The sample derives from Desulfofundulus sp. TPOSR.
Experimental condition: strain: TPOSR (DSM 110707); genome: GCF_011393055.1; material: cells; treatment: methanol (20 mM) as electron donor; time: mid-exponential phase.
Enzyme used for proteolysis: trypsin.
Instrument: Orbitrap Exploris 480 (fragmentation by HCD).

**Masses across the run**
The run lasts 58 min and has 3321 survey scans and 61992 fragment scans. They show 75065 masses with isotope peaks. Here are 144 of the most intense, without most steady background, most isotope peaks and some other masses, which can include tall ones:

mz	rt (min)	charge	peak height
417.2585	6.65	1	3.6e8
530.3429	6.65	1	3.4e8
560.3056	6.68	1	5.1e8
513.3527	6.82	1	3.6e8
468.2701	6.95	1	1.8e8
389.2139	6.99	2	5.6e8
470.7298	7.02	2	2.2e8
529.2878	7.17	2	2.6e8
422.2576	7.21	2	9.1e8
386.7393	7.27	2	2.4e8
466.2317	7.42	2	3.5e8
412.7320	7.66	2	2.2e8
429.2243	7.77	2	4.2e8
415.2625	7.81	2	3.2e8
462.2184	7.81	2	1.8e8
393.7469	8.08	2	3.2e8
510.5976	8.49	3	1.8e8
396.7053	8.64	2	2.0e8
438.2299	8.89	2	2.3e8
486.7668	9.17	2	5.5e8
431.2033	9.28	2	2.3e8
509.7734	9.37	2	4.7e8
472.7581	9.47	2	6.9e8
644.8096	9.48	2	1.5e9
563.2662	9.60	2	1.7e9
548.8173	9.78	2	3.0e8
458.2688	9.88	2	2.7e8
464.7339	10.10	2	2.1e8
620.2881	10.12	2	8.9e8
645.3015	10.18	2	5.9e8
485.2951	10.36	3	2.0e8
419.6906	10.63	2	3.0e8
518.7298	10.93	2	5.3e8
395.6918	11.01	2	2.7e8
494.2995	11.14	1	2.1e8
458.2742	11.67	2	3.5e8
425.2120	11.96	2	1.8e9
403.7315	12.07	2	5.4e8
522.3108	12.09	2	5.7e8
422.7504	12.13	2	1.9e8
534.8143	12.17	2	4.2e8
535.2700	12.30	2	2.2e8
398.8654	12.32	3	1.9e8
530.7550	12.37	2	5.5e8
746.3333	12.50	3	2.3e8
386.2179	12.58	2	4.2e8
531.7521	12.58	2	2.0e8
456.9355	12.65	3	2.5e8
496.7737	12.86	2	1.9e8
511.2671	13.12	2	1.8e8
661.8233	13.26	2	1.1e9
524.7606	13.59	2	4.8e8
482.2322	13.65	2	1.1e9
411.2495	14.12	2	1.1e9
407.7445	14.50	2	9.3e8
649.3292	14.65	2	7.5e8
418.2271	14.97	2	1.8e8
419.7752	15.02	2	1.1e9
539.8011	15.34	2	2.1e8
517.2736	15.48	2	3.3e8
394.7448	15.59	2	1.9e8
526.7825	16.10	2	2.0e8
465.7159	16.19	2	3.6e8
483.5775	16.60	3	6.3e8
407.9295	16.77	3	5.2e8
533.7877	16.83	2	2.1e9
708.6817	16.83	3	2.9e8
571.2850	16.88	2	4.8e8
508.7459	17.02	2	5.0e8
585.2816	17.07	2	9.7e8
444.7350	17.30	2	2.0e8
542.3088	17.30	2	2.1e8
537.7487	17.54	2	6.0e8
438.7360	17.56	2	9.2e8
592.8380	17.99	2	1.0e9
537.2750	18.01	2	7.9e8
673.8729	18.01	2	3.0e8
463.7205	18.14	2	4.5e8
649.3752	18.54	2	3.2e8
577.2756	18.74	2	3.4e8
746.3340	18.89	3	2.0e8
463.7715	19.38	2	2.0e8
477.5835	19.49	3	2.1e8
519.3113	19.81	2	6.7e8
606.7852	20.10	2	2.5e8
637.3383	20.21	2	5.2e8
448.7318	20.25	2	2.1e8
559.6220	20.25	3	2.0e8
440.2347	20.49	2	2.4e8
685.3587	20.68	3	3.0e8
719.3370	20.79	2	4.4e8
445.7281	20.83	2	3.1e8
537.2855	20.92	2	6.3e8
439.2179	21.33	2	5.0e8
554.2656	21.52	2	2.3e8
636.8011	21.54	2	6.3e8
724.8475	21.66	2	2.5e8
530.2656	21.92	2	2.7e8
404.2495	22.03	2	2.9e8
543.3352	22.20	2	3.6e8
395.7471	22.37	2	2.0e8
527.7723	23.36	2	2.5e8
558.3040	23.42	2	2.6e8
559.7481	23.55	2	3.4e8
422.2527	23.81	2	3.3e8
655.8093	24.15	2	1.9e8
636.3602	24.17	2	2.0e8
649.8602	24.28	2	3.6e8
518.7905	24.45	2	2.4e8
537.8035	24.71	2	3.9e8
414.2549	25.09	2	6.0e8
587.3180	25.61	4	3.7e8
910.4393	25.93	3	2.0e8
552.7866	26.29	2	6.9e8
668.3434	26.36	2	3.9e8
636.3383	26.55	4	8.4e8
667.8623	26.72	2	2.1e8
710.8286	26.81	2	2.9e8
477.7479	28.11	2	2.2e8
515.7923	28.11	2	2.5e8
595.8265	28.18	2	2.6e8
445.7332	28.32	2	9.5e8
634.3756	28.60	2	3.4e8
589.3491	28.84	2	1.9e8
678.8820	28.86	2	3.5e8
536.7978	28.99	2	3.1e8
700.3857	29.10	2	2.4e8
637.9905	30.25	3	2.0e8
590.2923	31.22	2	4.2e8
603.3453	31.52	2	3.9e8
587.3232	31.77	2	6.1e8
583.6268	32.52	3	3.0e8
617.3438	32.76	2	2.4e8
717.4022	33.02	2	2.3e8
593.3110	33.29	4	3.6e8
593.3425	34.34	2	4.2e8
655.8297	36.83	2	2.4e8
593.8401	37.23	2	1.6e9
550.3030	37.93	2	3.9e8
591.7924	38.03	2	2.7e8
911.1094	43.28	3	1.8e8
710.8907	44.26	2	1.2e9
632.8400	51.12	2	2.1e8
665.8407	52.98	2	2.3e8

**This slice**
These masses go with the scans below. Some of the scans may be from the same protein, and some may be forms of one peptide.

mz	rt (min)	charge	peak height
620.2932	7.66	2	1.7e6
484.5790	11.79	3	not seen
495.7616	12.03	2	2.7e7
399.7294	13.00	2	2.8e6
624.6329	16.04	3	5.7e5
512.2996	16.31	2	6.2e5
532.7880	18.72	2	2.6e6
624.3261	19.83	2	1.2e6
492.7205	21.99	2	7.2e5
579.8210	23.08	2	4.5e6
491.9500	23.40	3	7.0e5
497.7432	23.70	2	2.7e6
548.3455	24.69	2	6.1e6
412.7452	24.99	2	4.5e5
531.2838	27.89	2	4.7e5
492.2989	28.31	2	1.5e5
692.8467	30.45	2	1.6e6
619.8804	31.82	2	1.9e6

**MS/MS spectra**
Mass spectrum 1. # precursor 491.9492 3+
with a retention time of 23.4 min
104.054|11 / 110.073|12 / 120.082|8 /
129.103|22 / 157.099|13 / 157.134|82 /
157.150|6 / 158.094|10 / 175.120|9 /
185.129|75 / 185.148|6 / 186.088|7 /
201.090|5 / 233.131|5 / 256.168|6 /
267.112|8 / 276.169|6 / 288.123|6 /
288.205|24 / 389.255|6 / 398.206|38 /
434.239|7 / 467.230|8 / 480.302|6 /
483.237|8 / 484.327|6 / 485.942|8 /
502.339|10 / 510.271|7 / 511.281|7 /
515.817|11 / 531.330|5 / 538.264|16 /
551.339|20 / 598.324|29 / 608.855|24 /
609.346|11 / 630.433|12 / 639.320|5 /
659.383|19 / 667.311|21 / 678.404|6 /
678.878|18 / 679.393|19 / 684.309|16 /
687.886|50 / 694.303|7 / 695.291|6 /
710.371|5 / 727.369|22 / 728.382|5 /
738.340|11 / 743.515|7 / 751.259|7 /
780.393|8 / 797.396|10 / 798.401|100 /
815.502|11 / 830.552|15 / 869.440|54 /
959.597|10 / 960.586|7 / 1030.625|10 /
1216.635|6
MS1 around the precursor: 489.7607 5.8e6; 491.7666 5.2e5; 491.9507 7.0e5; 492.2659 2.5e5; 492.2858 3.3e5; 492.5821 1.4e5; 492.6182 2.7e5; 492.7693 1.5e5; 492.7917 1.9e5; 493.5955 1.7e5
Proposed peptides:
  VGTDAAESIKIITR, probability 99%
Source protein: Isocitrate dehydrogenase (NAD+) (SAMN02745219_02406, A0A1M6ISS6, Desulfofundulus thermosubterraneus)
Fragment assignments: 129.103 [a2]; 157.099 [b2]; 158.094 [y1-NH3]; 175.120 [y1]; 276.169 [y2]; 288.123 [TDA internal]; 389.255 [y3]; 480.302 [y8++]; 484.327 [y4-H2O]; 485.942 [precursor-H2O+++]; 502.339 [y4]; 515.817 [y9++]; 551.339 [y10++]; 608.855 [y11++]; 630.433 [y5]; 659.383 [y12++]; 678.878 [y13-H2O++]; 687.886 [y13++]; 743.515 [y6]; 830.552 [y7]; 959.597 [y8]; 1030.625 [y9]

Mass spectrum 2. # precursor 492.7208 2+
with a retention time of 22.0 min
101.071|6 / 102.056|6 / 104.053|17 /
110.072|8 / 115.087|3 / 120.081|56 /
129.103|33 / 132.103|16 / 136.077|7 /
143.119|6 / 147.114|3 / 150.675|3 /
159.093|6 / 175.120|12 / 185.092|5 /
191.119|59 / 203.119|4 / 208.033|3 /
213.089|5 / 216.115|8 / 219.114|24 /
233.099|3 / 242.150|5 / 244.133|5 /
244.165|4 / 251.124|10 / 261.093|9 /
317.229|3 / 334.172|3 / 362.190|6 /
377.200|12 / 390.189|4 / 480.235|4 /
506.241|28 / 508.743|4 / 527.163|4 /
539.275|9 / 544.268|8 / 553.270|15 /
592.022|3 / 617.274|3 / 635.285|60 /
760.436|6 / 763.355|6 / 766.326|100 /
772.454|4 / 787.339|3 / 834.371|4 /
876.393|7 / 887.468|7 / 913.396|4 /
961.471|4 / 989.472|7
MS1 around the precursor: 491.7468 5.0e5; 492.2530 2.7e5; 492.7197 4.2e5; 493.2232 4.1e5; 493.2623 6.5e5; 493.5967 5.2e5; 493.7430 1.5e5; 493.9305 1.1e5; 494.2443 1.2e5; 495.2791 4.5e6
Proposed peptides:
  AFMEEMAR, probability 99%
Source protein: Methionine synthase II (Cobalamin-independent) (SAMN02745219_00626, A0A1M6CC59, Desulfofundulus thermosubterraneus)
Fragment assignments: 102.056 [imm E]; 104.053 [imm M]; 120.081 [imm F]; 175.120 [y1]; 191.119 [a2]; 219.114 [b2]; 233.099 [ME-CO internal]; 261.093 [ME internal]; 377.200 [y3]; 506.241 [y4]; 617.274 [y5-H2O]; 635.285 [y5]; 766.326 [y6]; 913.396 [y7]

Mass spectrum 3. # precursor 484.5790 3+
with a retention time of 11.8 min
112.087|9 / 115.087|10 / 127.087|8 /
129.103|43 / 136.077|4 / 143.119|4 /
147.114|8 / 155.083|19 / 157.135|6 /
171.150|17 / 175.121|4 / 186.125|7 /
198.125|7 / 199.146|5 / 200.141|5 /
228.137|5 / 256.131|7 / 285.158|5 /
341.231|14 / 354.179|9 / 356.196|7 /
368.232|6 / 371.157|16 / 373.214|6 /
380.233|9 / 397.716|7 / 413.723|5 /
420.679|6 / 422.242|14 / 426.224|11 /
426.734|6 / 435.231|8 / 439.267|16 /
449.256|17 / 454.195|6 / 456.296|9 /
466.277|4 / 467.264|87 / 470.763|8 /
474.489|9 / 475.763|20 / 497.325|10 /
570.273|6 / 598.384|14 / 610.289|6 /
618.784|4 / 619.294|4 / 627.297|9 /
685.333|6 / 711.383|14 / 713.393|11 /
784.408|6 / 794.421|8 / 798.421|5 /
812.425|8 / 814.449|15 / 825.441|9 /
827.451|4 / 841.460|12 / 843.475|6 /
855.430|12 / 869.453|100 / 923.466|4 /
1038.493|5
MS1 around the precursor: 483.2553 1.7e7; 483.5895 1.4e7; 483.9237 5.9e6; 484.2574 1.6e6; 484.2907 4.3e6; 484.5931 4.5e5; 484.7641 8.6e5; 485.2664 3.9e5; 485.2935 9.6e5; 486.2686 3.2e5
Proposed peptides:
  VVNTDEEQFKSR, probability 90%
Source protein: Ribosome-binding ATPase YchF (ychF, A0A1M6IJ80, Desulfofundulus thermosubterraneus)
Fragment assignments: 112.087 [imm R-NH3]; 171.150 [a2]; 175.121 [y1]; 199.146 [b2]; 397.716 [y6++]; 570.273 [y9++]; 618.784 [y10-NH3++]; 627.297 [y10++]; 794.421 [y6]; 923.466 [y7]; 1038.493 [y8]

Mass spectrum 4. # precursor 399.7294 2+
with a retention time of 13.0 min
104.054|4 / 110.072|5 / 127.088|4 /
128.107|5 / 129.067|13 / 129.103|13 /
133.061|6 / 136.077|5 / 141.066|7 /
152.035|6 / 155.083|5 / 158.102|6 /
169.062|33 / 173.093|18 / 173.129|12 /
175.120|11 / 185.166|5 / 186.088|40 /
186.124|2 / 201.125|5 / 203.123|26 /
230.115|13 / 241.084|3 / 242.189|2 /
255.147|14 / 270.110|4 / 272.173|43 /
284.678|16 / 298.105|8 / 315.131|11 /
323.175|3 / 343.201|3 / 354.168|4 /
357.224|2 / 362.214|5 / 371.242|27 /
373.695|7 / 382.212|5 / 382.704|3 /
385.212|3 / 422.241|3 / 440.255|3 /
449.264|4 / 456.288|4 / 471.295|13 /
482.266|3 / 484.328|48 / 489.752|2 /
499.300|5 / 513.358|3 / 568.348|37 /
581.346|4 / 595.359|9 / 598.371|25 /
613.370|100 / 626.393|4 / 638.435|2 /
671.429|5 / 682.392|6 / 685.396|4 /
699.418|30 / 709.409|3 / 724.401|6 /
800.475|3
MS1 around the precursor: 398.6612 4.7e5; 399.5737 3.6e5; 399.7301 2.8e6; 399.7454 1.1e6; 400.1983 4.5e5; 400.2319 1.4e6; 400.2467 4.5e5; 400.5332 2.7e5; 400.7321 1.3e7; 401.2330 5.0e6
Proposed peptides: no peptide assigned

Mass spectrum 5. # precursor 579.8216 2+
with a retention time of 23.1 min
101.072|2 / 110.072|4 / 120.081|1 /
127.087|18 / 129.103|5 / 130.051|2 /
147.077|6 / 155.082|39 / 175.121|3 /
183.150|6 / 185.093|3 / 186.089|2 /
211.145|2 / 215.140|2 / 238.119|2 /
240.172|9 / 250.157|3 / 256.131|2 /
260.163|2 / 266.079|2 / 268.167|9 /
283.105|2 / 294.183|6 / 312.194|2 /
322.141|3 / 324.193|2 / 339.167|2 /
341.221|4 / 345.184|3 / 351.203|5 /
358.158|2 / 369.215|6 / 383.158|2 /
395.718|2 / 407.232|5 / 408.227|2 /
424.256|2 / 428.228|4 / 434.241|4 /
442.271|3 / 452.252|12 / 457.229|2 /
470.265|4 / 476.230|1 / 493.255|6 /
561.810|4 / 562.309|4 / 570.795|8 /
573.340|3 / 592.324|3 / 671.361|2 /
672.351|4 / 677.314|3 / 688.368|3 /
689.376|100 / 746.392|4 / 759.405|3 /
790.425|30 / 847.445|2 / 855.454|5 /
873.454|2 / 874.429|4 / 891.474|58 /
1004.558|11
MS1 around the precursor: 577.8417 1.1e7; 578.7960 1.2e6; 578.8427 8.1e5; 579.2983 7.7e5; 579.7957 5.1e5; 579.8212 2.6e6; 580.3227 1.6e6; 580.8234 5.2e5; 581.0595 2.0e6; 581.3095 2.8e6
Proposed peptides:
  GPITTPVGGGFR, probability 99%
Source protein: a variant or close relative of Isocitrate dehydrogenase (NAD+) (SAMN02745219_02406, A0A1M6ISS6, Desulfofundulus thermosubterraneus)
Fragment assignments: 120.081 [imm F]; 127.087 [a2]; 155.082 [b2]; 175.121 [y1]; 183.150 [PI-CO internal]; 211.145 [PI internal]; 215.140 [IT internal]; 240.172 [a3]; 250.157 [b3-H2O]; 268.167 [b3]; 294.183 [PIT-H2O internal]; 312.194 [PIT internal]; 341.221 [a4]; 351.203 [b4-H2O]; 369.215 [b4]; 395.718 [y8++]; 442.271 [a5]; 452.252 [b5-H2O]; 470.265 [b5]; 476.230 [y5-NH3]; 493.255 [y5]; 592.324 [y6]; 672.351 [y7-NH3]; 689.376 [y7]; 790.425 [y8]; 891.474 [y9]; 1004.558 [y10]

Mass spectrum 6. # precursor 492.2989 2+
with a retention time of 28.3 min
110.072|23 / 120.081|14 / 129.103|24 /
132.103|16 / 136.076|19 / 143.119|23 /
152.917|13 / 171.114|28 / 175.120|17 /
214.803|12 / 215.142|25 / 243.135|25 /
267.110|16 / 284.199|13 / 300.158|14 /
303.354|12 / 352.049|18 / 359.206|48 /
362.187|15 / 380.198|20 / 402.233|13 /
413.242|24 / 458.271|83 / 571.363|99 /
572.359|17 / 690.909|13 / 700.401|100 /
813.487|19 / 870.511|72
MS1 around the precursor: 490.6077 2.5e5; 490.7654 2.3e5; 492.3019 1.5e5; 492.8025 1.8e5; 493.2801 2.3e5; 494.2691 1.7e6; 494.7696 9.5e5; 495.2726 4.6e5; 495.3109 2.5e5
Proposed peptides:
  LGLELVSPR, probability 99%
Source protein: tRNA 2-selenouridine synthase (SAMN02745219_00338, A0A1M6B7S0, Desulfofundulus thermosubterraneus)
Fragment assignments: 143.119 [a2]; 171.114 [b2]; 175.120 [y1]; 215.142 [LE-CO internal]; 243.135 [LE internal]; 284.199 [b3]; 300.158 [GLE internal]; 359.206 [y3]; 413.242 [b4]; 458.271 [y4]; 571.363 [y5]; 700.401 [y6]; 813.487 [y7]; 870.511 [y8]

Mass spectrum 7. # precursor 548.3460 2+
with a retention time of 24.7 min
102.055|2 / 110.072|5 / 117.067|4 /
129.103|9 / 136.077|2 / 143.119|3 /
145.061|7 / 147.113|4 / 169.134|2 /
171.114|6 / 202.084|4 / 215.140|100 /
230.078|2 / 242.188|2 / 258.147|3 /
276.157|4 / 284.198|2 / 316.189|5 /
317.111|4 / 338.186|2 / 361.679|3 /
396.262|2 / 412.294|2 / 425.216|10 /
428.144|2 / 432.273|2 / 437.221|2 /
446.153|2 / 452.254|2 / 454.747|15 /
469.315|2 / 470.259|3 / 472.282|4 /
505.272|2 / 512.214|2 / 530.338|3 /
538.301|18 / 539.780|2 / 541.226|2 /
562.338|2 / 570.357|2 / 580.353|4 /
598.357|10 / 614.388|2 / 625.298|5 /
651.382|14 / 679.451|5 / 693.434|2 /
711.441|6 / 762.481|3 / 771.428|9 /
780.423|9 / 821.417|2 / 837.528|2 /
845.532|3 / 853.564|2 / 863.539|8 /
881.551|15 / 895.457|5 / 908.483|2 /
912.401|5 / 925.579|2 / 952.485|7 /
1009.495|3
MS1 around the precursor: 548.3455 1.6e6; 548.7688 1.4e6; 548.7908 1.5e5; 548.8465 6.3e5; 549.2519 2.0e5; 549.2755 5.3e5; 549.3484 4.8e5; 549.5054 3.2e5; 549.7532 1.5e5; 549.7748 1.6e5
Proposed peptides:
  VALKGPITTPV, probability 98%
Source protein: Isocitrate dehydrogenase (NAD+) (SAMN02745219_02406, A0A1M6ISS6, Desulfofundulus thermosubterraneus)
Fragment assignments: 143.119 [a2]; 171.114 [b2]; 215.140 [y2]; 242.188 [LK internal]; 284.198 [b3]; 316.189 [y3]; 396.262 [LKGP internal]; 412.294 [b4]; 432.273 [b9-H2O++]; 469.315 [b5]; 679.451 [b7]; 863.539 [b9-H2O]; 881.551 [b9]; 925.579 [y9]

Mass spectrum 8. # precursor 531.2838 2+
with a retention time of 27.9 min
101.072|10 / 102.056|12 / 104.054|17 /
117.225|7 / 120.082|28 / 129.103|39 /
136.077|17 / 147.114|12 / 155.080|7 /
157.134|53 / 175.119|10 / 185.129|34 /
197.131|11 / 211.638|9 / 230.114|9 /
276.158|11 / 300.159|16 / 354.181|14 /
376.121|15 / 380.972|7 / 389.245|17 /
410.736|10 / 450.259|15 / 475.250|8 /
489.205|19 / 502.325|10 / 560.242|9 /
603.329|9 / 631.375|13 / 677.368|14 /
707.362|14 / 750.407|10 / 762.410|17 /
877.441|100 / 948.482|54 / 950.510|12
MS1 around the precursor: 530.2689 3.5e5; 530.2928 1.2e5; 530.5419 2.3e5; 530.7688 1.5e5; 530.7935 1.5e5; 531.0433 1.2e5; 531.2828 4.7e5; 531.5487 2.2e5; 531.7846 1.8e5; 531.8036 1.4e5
Proposed peptides:
  LADMELLEK, probability 99%
Source protein: Ribosome-binding ATPase YchF (ychF, A0A1M6IJ80, Desulfofundulus thermosubterraneus)
Fragment assignments: 102.056 [imm E]; 104.054 [imm M]; 129.103 [y1-H2O]; 147.114 [y1]; 157.134 [a2]; 185.129 [b2]; 276.158 [y2]; 300.159 [b3]; 376.121 [DME internal]; 389.245 [y3]; 489.205 [DMEL internal]; 502.325 [y4]; 560.242 [b5]; 631.375 [y5]; 762.410 [y6]; 877.441 [y7]; 948.482 [y8]

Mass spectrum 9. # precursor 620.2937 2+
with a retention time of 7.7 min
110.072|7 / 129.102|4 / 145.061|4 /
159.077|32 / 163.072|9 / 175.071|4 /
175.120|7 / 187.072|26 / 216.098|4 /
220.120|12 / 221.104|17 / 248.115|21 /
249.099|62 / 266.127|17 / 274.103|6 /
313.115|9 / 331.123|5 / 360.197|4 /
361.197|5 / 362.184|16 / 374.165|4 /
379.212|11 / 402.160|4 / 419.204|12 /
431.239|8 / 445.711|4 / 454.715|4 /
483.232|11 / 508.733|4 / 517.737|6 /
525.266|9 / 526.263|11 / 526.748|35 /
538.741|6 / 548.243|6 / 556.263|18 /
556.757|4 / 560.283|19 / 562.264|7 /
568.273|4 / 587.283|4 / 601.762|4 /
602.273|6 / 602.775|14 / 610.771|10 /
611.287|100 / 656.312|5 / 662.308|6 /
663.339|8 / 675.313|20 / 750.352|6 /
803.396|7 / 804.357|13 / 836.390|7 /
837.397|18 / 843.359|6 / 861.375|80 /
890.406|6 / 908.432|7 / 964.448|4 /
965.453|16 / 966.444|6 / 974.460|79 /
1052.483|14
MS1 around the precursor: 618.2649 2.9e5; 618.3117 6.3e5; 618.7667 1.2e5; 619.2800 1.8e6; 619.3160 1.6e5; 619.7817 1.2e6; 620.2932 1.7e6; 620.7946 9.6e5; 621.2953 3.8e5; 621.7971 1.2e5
Proposed peptides:
  QHLGEDEAANR, probability 99%
Source protein: Isocitrate dehydrogenase (NAD+) (SAMN02745219_02406, A0A1M6ISS6, Desulfofundulus thermosubterraneus)
Fragment assignments: 110.072 [imm H]; 159.077 [GE-CO internal]; 175.120 [y1]; 187.072 [GE internal]; 248.115 [b2-H2O]; 249.099 [b2-NH3]; 266.127 [b2]; 360.197 [y3]; 361.197 [b3-H2O]; 362.184 [b3-NH3]; 379.212 [b3]; 419.204 [b4-NH3]; 431.239 [y4]; 556.263 [y10++]; 560.283 [y5]; 611.287 [precursor-H2O++]; 675.313 [y6]; 804.357 [y7]; 843.359 [y8-H2O]; 861.375 [y8]; 974.460 [y9]

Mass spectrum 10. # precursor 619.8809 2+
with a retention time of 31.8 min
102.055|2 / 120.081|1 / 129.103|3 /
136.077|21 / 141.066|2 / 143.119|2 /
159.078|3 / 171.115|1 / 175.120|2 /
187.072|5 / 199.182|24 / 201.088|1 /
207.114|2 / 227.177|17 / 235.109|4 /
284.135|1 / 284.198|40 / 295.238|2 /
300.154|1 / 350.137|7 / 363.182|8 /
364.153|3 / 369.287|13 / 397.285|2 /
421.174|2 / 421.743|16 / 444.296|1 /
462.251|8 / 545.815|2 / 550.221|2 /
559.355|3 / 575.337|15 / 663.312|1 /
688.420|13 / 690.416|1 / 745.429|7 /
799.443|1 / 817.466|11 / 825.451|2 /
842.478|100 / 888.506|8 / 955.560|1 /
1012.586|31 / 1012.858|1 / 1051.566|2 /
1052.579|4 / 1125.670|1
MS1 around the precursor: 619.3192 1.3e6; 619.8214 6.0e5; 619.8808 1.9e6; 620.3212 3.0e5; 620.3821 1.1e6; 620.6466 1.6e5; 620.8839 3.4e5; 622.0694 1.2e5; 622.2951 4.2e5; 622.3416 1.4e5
Proposed peptides:
  LIGLPGETVALR, probability 99%
Source protein: Signal peptidase I (SAMN02745219_02976, A0A1M6KUS0, Desulfofundulus thermosubterraneus)
Fragment assignments: 102.055 [imm E]; 143.119 [IG-CO internal]; 159.078 [GE-CO internal]; 171.115 [IG internal]; 175.120 [y1]; 187.072 [GE internal]; 199.182 [a2]; 227.177 [b2]; 284.198 [b3]; 369.287 [a4]; 397.285 [b4]; 421.743 [y8++]; 559.355 [y5]; 745.429 [y7]; 825.451 [y8-NH3]; 842.478 [y8]; 955.560 [y9]; 1012.586 [y10]; 1125.670 [y11]

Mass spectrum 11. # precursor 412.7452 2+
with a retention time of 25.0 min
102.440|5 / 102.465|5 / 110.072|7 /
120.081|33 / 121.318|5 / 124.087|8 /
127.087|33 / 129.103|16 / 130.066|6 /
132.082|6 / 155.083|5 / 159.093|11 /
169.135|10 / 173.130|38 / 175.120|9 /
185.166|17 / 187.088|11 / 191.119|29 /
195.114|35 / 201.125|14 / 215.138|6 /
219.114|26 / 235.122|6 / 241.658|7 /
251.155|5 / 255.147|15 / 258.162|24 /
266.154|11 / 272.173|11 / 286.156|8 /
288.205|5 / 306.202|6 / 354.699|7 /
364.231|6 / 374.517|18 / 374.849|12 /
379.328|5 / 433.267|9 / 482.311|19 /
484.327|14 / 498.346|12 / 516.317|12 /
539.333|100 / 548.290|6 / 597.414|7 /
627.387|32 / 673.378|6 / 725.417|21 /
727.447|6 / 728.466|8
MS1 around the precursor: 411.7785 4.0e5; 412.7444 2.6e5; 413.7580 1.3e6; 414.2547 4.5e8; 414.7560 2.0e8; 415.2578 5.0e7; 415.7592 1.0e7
Proposed peptides:
  VWGPLPR, probability 98%
Source protein: Signal peptidase I (SAMN02745219_02976, A0A1M6KUS0, Desulfofundulus thermosubterraneus)
Fragment assignments: 159.093 [imm W]; 175.120 [y1]; 241.658 [y4++]; 255.147 [y2-NH3]; 258.162 [a2]; 272.173 [y2]; 286.156 [b2]; 354.699 [y6-NH3++]; 482.311 [y4]; 539.333 [y5]; 725.417 [y6]

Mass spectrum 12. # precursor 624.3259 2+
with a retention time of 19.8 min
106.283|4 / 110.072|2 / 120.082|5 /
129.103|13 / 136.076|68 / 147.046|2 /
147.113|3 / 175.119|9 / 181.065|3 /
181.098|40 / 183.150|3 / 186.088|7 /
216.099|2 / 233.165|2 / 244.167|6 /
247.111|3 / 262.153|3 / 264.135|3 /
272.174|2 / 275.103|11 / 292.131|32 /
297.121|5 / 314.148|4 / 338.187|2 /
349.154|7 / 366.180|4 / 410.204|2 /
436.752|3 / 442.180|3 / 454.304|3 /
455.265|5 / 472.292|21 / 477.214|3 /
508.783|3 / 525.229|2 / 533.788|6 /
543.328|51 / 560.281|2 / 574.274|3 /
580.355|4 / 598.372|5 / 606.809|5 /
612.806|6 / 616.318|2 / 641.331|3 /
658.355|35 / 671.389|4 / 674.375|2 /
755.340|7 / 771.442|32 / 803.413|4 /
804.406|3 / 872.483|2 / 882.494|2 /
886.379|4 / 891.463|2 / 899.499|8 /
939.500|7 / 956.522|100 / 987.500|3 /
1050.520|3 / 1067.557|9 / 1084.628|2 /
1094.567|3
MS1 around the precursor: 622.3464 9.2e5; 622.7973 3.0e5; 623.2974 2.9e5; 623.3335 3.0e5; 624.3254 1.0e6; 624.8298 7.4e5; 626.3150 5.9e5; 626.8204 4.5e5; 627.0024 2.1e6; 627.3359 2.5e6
Proposed peptides:
  YQGQLDAPLSR, probability 99%
Source protein: Probable phosphoglycerate mutase (SAMN02745219_03139, A0A1M6LFJ9, Desulfofundulus thermosubterraneus)
Fragment assignments: 136.076 [imm Y]; 175.119 [y1]; 186.088 [QG internal]; 262.153 [y2]; 264.135 [a2]; 275.103 [b2-NH3]; 292.131 [b2]; 314.148 [QGQ internal]; 349.154 [b3]; 455.265 [y4-NH3]; 472.292 [y4]; 477.214 [b4]; 533.788 [y10-H2O++]; 543.328 [y5]; 641.331 [y6-NH3]; 658.355 [y6]; 771.442 [y7]; 899.499 [y8]; 939.500 [y9-NH3]; 956.522 [y9]; 1067.557 [y10-NH3]

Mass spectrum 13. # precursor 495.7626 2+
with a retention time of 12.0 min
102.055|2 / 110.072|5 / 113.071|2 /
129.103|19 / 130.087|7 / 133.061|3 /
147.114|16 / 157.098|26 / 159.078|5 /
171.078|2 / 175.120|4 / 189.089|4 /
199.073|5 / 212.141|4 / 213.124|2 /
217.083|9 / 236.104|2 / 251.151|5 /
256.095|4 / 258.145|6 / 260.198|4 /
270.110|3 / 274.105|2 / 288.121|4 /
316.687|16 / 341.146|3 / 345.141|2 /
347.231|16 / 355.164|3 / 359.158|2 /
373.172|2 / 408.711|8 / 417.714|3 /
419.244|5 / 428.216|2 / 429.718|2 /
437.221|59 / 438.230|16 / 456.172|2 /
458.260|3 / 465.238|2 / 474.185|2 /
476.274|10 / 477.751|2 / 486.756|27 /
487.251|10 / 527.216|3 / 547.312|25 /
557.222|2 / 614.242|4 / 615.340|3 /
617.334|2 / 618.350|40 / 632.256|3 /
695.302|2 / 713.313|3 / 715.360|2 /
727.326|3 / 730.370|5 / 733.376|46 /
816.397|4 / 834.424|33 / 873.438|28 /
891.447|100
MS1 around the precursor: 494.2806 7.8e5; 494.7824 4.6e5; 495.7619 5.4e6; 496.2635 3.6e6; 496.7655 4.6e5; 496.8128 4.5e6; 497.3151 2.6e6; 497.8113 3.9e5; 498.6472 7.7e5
Relative to scan 1, the neutral mass is about 483.32 Da lighter. The peaks in common include that scan's b2. Moved by the same mass: that scan's y5 to 147.114 (y1 here), y6 to 260.198 (y2 here), y7 to 347.231 (y3 here), y8 to 476.274 (y4 here), y9 to 547.312 (y5 here).
Proposed peptides:
  VGTDAAESIK, probability 99%
Source protein: Isocitrate dehydrogenase (NAD+) (SAMN02745219_02406, A0A1M6ISS6, Desulfofundulus thermosubterraneus)
Fragment assignments: 102.055 [imm E]; 129.103 [a2]; 130.087 [y1-NH3]; 147.114 [y1]; 157.098 [b2]; 159.078 [GT internal]; 189.089 [TD-CO internal]; 199.073 [TD-H2O internal]; 217.083 [TD internal]; 256.095 [GTD-H2O internal]; 258.145 [b3]; 260.198 [y2]; 270.110 [TDA-H2O internal]; 274.105 [GTD internal]; 288.121 [TDA internal]; 345.141 [GTDA internal]; 347.231 [y3]; 355.164 [b4-H2O]; 359.158 [TDAA internal]; 373.172 [b4]; 408.711 [y8-H2O++]; 417.714 [y8++]; 437.221 [y9-H2O++]; 458.260 [y4-H2O]; 476.274 [y4]; 486.756 [precursor-H2O++]; 487.251 [precursor-NH3++]; 547.312 [y5]; 618.350 [y6]; 713.313 [b8-H2O]; 715.360 [y7-H2O]; 733.376 [y7]; 834.424 [y8]; 873.438 [y9-H2O]; 891.447 [y9]

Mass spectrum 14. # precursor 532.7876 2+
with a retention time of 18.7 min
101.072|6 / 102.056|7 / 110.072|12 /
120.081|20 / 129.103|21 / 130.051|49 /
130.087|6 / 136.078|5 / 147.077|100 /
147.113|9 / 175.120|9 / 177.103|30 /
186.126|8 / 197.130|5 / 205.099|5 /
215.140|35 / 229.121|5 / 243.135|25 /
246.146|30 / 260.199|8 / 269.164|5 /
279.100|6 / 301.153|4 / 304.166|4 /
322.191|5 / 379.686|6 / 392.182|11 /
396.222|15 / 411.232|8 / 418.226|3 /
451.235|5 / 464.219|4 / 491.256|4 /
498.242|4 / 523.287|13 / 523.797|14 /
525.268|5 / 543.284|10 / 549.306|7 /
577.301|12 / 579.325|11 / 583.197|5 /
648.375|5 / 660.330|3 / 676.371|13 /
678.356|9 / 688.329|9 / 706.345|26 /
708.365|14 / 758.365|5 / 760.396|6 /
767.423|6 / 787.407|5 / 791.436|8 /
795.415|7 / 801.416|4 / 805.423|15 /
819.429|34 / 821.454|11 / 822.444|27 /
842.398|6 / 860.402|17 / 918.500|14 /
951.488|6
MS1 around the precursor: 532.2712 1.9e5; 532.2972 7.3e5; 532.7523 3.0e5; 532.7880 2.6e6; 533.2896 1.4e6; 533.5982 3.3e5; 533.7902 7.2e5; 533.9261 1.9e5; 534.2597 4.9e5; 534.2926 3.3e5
Proposed peptides:
  LEGKDYIVQ, probability 99%
Source protein: Ribosome-binding ATPase YchF (ychF, A0A1M6IJ80, Desulfofundulus thermosubterraneus)
Fragment assignments: 101.072 [imm Q]; 102.056 [imm E]; 130.051 [y1-NH3]; 136.078 [imm Y]; 147.077 [y1]; 186.126 [GK internal]; 215.140 [a2]; 229.121 [y2-NH3]; 243.135 [b2]; 246.146 [y2]; 279.100 [DY internal]; 301.153 [GKD internal]; 392.182 [DYI internal]; 451.235 [b8-NH3++]; 464.219 [GKDY internal]; 491.256 [DYIV internal]; 525.268 [b5-H2O]; 543.284 [b5]; 688.329 [b6-H2O]; 706.345 [b6]; 791.436 [a7]; 801.416 [b7-H2O]; 819.429 [b7]; 822.444 [y7]; 918.500 [b8]; 951.488 [y8]

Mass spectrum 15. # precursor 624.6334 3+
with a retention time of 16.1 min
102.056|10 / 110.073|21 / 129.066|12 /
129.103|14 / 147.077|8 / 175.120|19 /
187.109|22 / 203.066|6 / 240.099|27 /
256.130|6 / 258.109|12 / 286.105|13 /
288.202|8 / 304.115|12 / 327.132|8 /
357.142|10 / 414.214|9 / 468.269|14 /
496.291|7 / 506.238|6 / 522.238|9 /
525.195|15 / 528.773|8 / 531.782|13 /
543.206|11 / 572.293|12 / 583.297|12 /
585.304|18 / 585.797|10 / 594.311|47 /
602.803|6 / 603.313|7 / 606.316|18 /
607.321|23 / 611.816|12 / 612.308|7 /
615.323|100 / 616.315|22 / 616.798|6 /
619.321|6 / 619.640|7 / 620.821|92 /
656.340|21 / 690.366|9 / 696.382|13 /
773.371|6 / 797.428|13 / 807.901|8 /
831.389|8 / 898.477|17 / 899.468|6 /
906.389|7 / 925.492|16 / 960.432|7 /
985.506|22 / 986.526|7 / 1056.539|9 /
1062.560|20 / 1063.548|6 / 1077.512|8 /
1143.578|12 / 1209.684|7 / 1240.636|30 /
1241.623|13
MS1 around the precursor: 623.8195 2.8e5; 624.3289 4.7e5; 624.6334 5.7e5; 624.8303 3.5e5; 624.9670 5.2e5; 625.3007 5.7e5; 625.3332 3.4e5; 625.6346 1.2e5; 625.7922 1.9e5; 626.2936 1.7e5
Proposed peptides:
  EQSDTAPSASTTLDHVGR, probability 99%
Source protein: 2-aminobenzoate-CoA ligase (SAMN02745219_01134, A0A1M6E7H3, Desulfofundulus thermosubterraneus)
Fragment assignments: 102.056 [a1]; 110.073 [imm H]; 175.120 [y1]; 203.066 [SD internal]; 240.099 [b2-H2O]; 256.130 [APS internal]; 258.109 [b2]; 286.105 [SDT-H2O internal]; 304.115 [SDT internal]; 327.132 [b3-H2O]; 468.269 [y4]; 528.773 [y10++]; 543.206 [b5-H2O]; 572.293 [y11++]; 583.297 [y5]; 611.816 [y12-H2O++]; 612.308 [y12-NH3++]; 620.821 [y12++]; 656.340 [y13++]; 696.382 [y6]; 797.428 [y7]; 898.477 [y8]; 985.506 [y9]; 1056.539 [y10]; 1143.578 [y11]; 1240.636 [y12]

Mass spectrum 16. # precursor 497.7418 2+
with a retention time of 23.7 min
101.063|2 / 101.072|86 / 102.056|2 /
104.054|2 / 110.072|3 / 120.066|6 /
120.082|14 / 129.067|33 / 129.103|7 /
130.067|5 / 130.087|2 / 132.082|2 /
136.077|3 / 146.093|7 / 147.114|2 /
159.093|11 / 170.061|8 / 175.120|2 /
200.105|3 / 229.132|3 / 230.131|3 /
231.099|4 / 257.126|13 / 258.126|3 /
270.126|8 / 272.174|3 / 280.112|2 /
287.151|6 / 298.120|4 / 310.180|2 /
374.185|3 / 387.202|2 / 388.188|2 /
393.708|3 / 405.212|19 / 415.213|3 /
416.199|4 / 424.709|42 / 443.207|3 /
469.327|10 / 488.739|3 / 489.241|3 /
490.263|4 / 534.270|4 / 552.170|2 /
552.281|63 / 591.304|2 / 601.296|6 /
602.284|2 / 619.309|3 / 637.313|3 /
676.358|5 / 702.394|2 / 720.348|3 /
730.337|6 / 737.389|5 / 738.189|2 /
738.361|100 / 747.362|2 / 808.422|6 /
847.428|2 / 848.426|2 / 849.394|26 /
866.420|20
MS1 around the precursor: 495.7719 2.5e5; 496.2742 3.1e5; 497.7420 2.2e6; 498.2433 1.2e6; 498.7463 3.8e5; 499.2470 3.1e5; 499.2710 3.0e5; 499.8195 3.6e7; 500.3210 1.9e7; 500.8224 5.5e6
Proposed peptides:
  GAQWFRET, probability 99%
Source protein: NADH-quinone oxidoreductase subunit F (SAMN02745219_01617, A0A1M6G3T9, Desulfofundulus thermosubterraneus)
Fragment assignments: 101.072 [a2]; 102.056 [y1-H2O]; 120.066 [y1]; 120.082 [imm F]; 129.067 [b2]; 159.093 [imm W]; 200.105 [AQ internal]; 229.132 [a3]; 231.099 [y2-H2O]; 257.126 [b3]; 387.202 [y3-H2O]; 388.188 [y3-NH3]; 405.212 [y3]; 415.213 [a4]; 424.709 [y6-H2O++]; 443.207 [b4]; 488.739 [precursor-H2O++]; 489.241 [precursor-H2O++ 13C]; 534.270 [y4-H2O]; 552.281 [y4]; 720.348 [y5-H2O]; 738.361 [y5]; 849.394 [y6-NH3]; 866.420 [y6]

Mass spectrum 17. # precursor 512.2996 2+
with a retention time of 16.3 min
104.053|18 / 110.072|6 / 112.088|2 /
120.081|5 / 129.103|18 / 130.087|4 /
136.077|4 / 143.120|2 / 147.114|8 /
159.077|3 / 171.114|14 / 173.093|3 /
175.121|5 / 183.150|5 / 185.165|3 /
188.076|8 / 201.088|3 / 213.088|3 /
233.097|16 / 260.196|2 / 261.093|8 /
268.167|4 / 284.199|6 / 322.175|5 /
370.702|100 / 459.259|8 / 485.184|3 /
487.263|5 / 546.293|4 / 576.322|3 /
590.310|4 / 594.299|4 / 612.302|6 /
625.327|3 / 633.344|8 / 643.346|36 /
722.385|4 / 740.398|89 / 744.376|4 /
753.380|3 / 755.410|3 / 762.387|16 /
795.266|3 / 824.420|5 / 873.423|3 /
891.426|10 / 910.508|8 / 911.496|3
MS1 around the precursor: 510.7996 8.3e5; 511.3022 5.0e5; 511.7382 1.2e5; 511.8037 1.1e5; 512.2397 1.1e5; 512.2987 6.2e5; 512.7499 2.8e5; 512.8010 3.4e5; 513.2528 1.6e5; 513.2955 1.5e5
Proposed peptides:
  IGLPPSPSQK, probability 98%
Source protein: tRNA 2-selenouridine synthase (SAMN02745219_00338, A0A1M6B7S0, Desulfofundulus thermosubterraneus)
Fragment assignments: 129.103 [y1-H2O]; 130.087 [y1-NH3]; 143.120 [a2]; 147.114 [y1]; 171.114 [b2]; 268.167 [GLP internal]; 284.199 [b3]; 322.175 [y6++]; 370.702 [y7++]; 459.259 [y4]; 546.293 [y5]; 643.346 [y6]; 722.385 [y7-H2O]; 740.398 [y7]; 910.508 [y9]

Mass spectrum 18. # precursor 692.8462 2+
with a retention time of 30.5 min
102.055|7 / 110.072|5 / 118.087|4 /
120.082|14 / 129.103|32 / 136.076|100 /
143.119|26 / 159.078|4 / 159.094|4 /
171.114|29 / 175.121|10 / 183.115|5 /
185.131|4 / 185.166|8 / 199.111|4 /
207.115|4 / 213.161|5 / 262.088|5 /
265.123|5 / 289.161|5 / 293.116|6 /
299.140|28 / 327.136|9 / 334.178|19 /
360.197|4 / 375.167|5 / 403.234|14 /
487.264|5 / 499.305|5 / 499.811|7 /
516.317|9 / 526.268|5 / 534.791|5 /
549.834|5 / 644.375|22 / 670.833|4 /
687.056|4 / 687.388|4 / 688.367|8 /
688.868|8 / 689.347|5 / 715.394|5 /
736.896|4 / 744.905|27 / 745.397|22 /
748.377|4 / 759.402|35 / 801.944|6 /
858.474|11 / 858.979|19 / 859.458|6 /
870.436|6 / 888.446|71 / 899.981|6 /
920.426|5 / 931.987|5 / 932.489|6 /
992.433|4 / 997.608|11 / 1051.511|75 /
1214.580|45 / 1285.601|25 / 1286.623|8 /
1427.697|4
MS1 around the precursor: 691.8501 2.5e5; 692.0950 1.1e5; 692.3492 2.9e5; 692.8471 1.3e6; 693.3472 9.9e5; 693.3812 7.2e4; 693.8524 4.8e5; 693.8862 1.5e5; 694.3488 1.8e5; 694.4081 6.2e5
Proposed peptides:
  VAYYEDQLRDL, probability 99%
Source protein: Methionine synthase II (Cobalamin-independent) (SAMN02745219_00626, A0A1M6CC59, Desulfofundulus thermosubterraneus)
Fragment assignments: 102.055 [imm E]; 136.076 [imm Y]; 143.119 [a2]; 171.114 [b2]; 293.116 [YE internal]; 299.140 [YY-CO internal]; 327.136 [YY internal]; 334.178 [b3]; 403.234 [y3]; 516.317 [y4]; 644.375 [y5]; 759.402 [y6]; 870.436 [y7-H2O]; 888.446 [y7]; 1051.511 [y8]; 1214.580 [y9]; 1285.601 [y10]

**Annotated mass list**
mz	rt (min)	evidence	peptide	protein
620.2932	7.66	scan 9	QHLGEDEAANR	Isocitrate dehydrogenase (NAD+) (A0A1M6ISS6)
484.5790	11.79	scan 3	VVNTDEEQFKSR	ychF
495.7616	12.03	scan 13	VGTDAAESIK	Isocitrate dehydrogenase (NAD+) (A0A1M6ISS6)
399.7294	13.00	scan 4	unlabelled	-
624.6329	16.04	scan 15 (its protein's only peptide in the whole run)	EQSDTAPSASTTLDHVGR	2-aminobenzoate-CoA ligase (A0A1M6E7H3) (rests on one peptide)
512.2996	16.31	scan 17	IGLPPSPSQK	tRNA 2-selenouridine synthase (A0A1M6B7S0)
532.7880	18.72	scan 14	LEGKDYIVQ	ychF
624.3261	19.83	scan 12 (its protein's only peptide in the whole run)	YQGQLDAPLSR	Probable phosphoglycerate mutase (A0A1M6LFJ9) (rests on one peptide)
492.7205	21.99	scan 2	AFMEEMAR	Methionine synthase II (Cobalamin-independent) (A0A1M6CC59)
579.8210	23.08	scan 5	GPITTPVGGGFR	a variant or close relative of Isocitrate dehydrogenase (NAD+) (A0A1M6ISS6)
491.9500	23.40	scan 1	VGTDAAESIKIITR	Isocitrate dehydrogenase (NAD+) (A0A1M6ISS6)
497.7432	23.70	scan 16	GAQWFRET	NADH-quinone oxidoreductase subunit F (A0A1M6G3T9)
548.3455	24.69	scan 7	VALKGPITTPV	Isocitrate dehydrogenase (NAD+) (A0A1M6ISS6)
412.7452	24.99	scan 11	VWGPLPR	Signal peptidase I (A0A1M6KUS0)
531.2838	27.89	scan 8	LADMELLEK	ychF
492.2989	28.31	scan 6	LGLELVSPR	tRNA 2-selenouridine synthase (A0A1M6B7S0)
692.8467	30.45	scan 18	VAYYEDQLRDL	Methionine synthase II (Cobalamin-independent) (A0A1M6CC59)
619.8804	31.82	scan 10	LIGLPGETVALR	Signal peptidase I (A0A1M6KUS0)

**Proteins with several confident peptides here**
- Scans 1, 5, 7, 9 and 13: 5 peptides of Isocitrate dehydrogenase (NAD+) (SAMN02745219_02406, A0A1M6ISS6, Desulfofundulus thermosubterraneus) or of its close relatives.
- Scans 2 and 18: 2 peptides of Methionine synthase II (Cobalamin-independent) (SAMN02745219_00626, A0A1M6CC59, Desulfofundulus thermosubterraneus). These scans cover residues 116-123 and 152-162 of its 356 residues.
- Scans 3, 8 and 14: 3 peptides of Ribosome-binding ATPase YchF (ychF, A0A1M6IJ80, Desulfofundulus thermosubterraneus). These scans cover residues 133-141, 203-214 and 344-352 of its 363 residues.
- Scans 6 and 17: 2 peptides of tRNA 2-selenouridine synthase (SAMN02745219_00338, A0A1M6B7S0, Desulfofundulus thermosubterraneus). These scans cover residues 64-72 and 183-192 of its 376 residues.
- Scans 10 and 11: 2 peptides of Signal peptidase I (SAMN02745219_02976, A0A1M6KUS0, Desulfofundulus thermosubterraneus). These scans cover residues 100-111 and 161-167 of its 188 residues.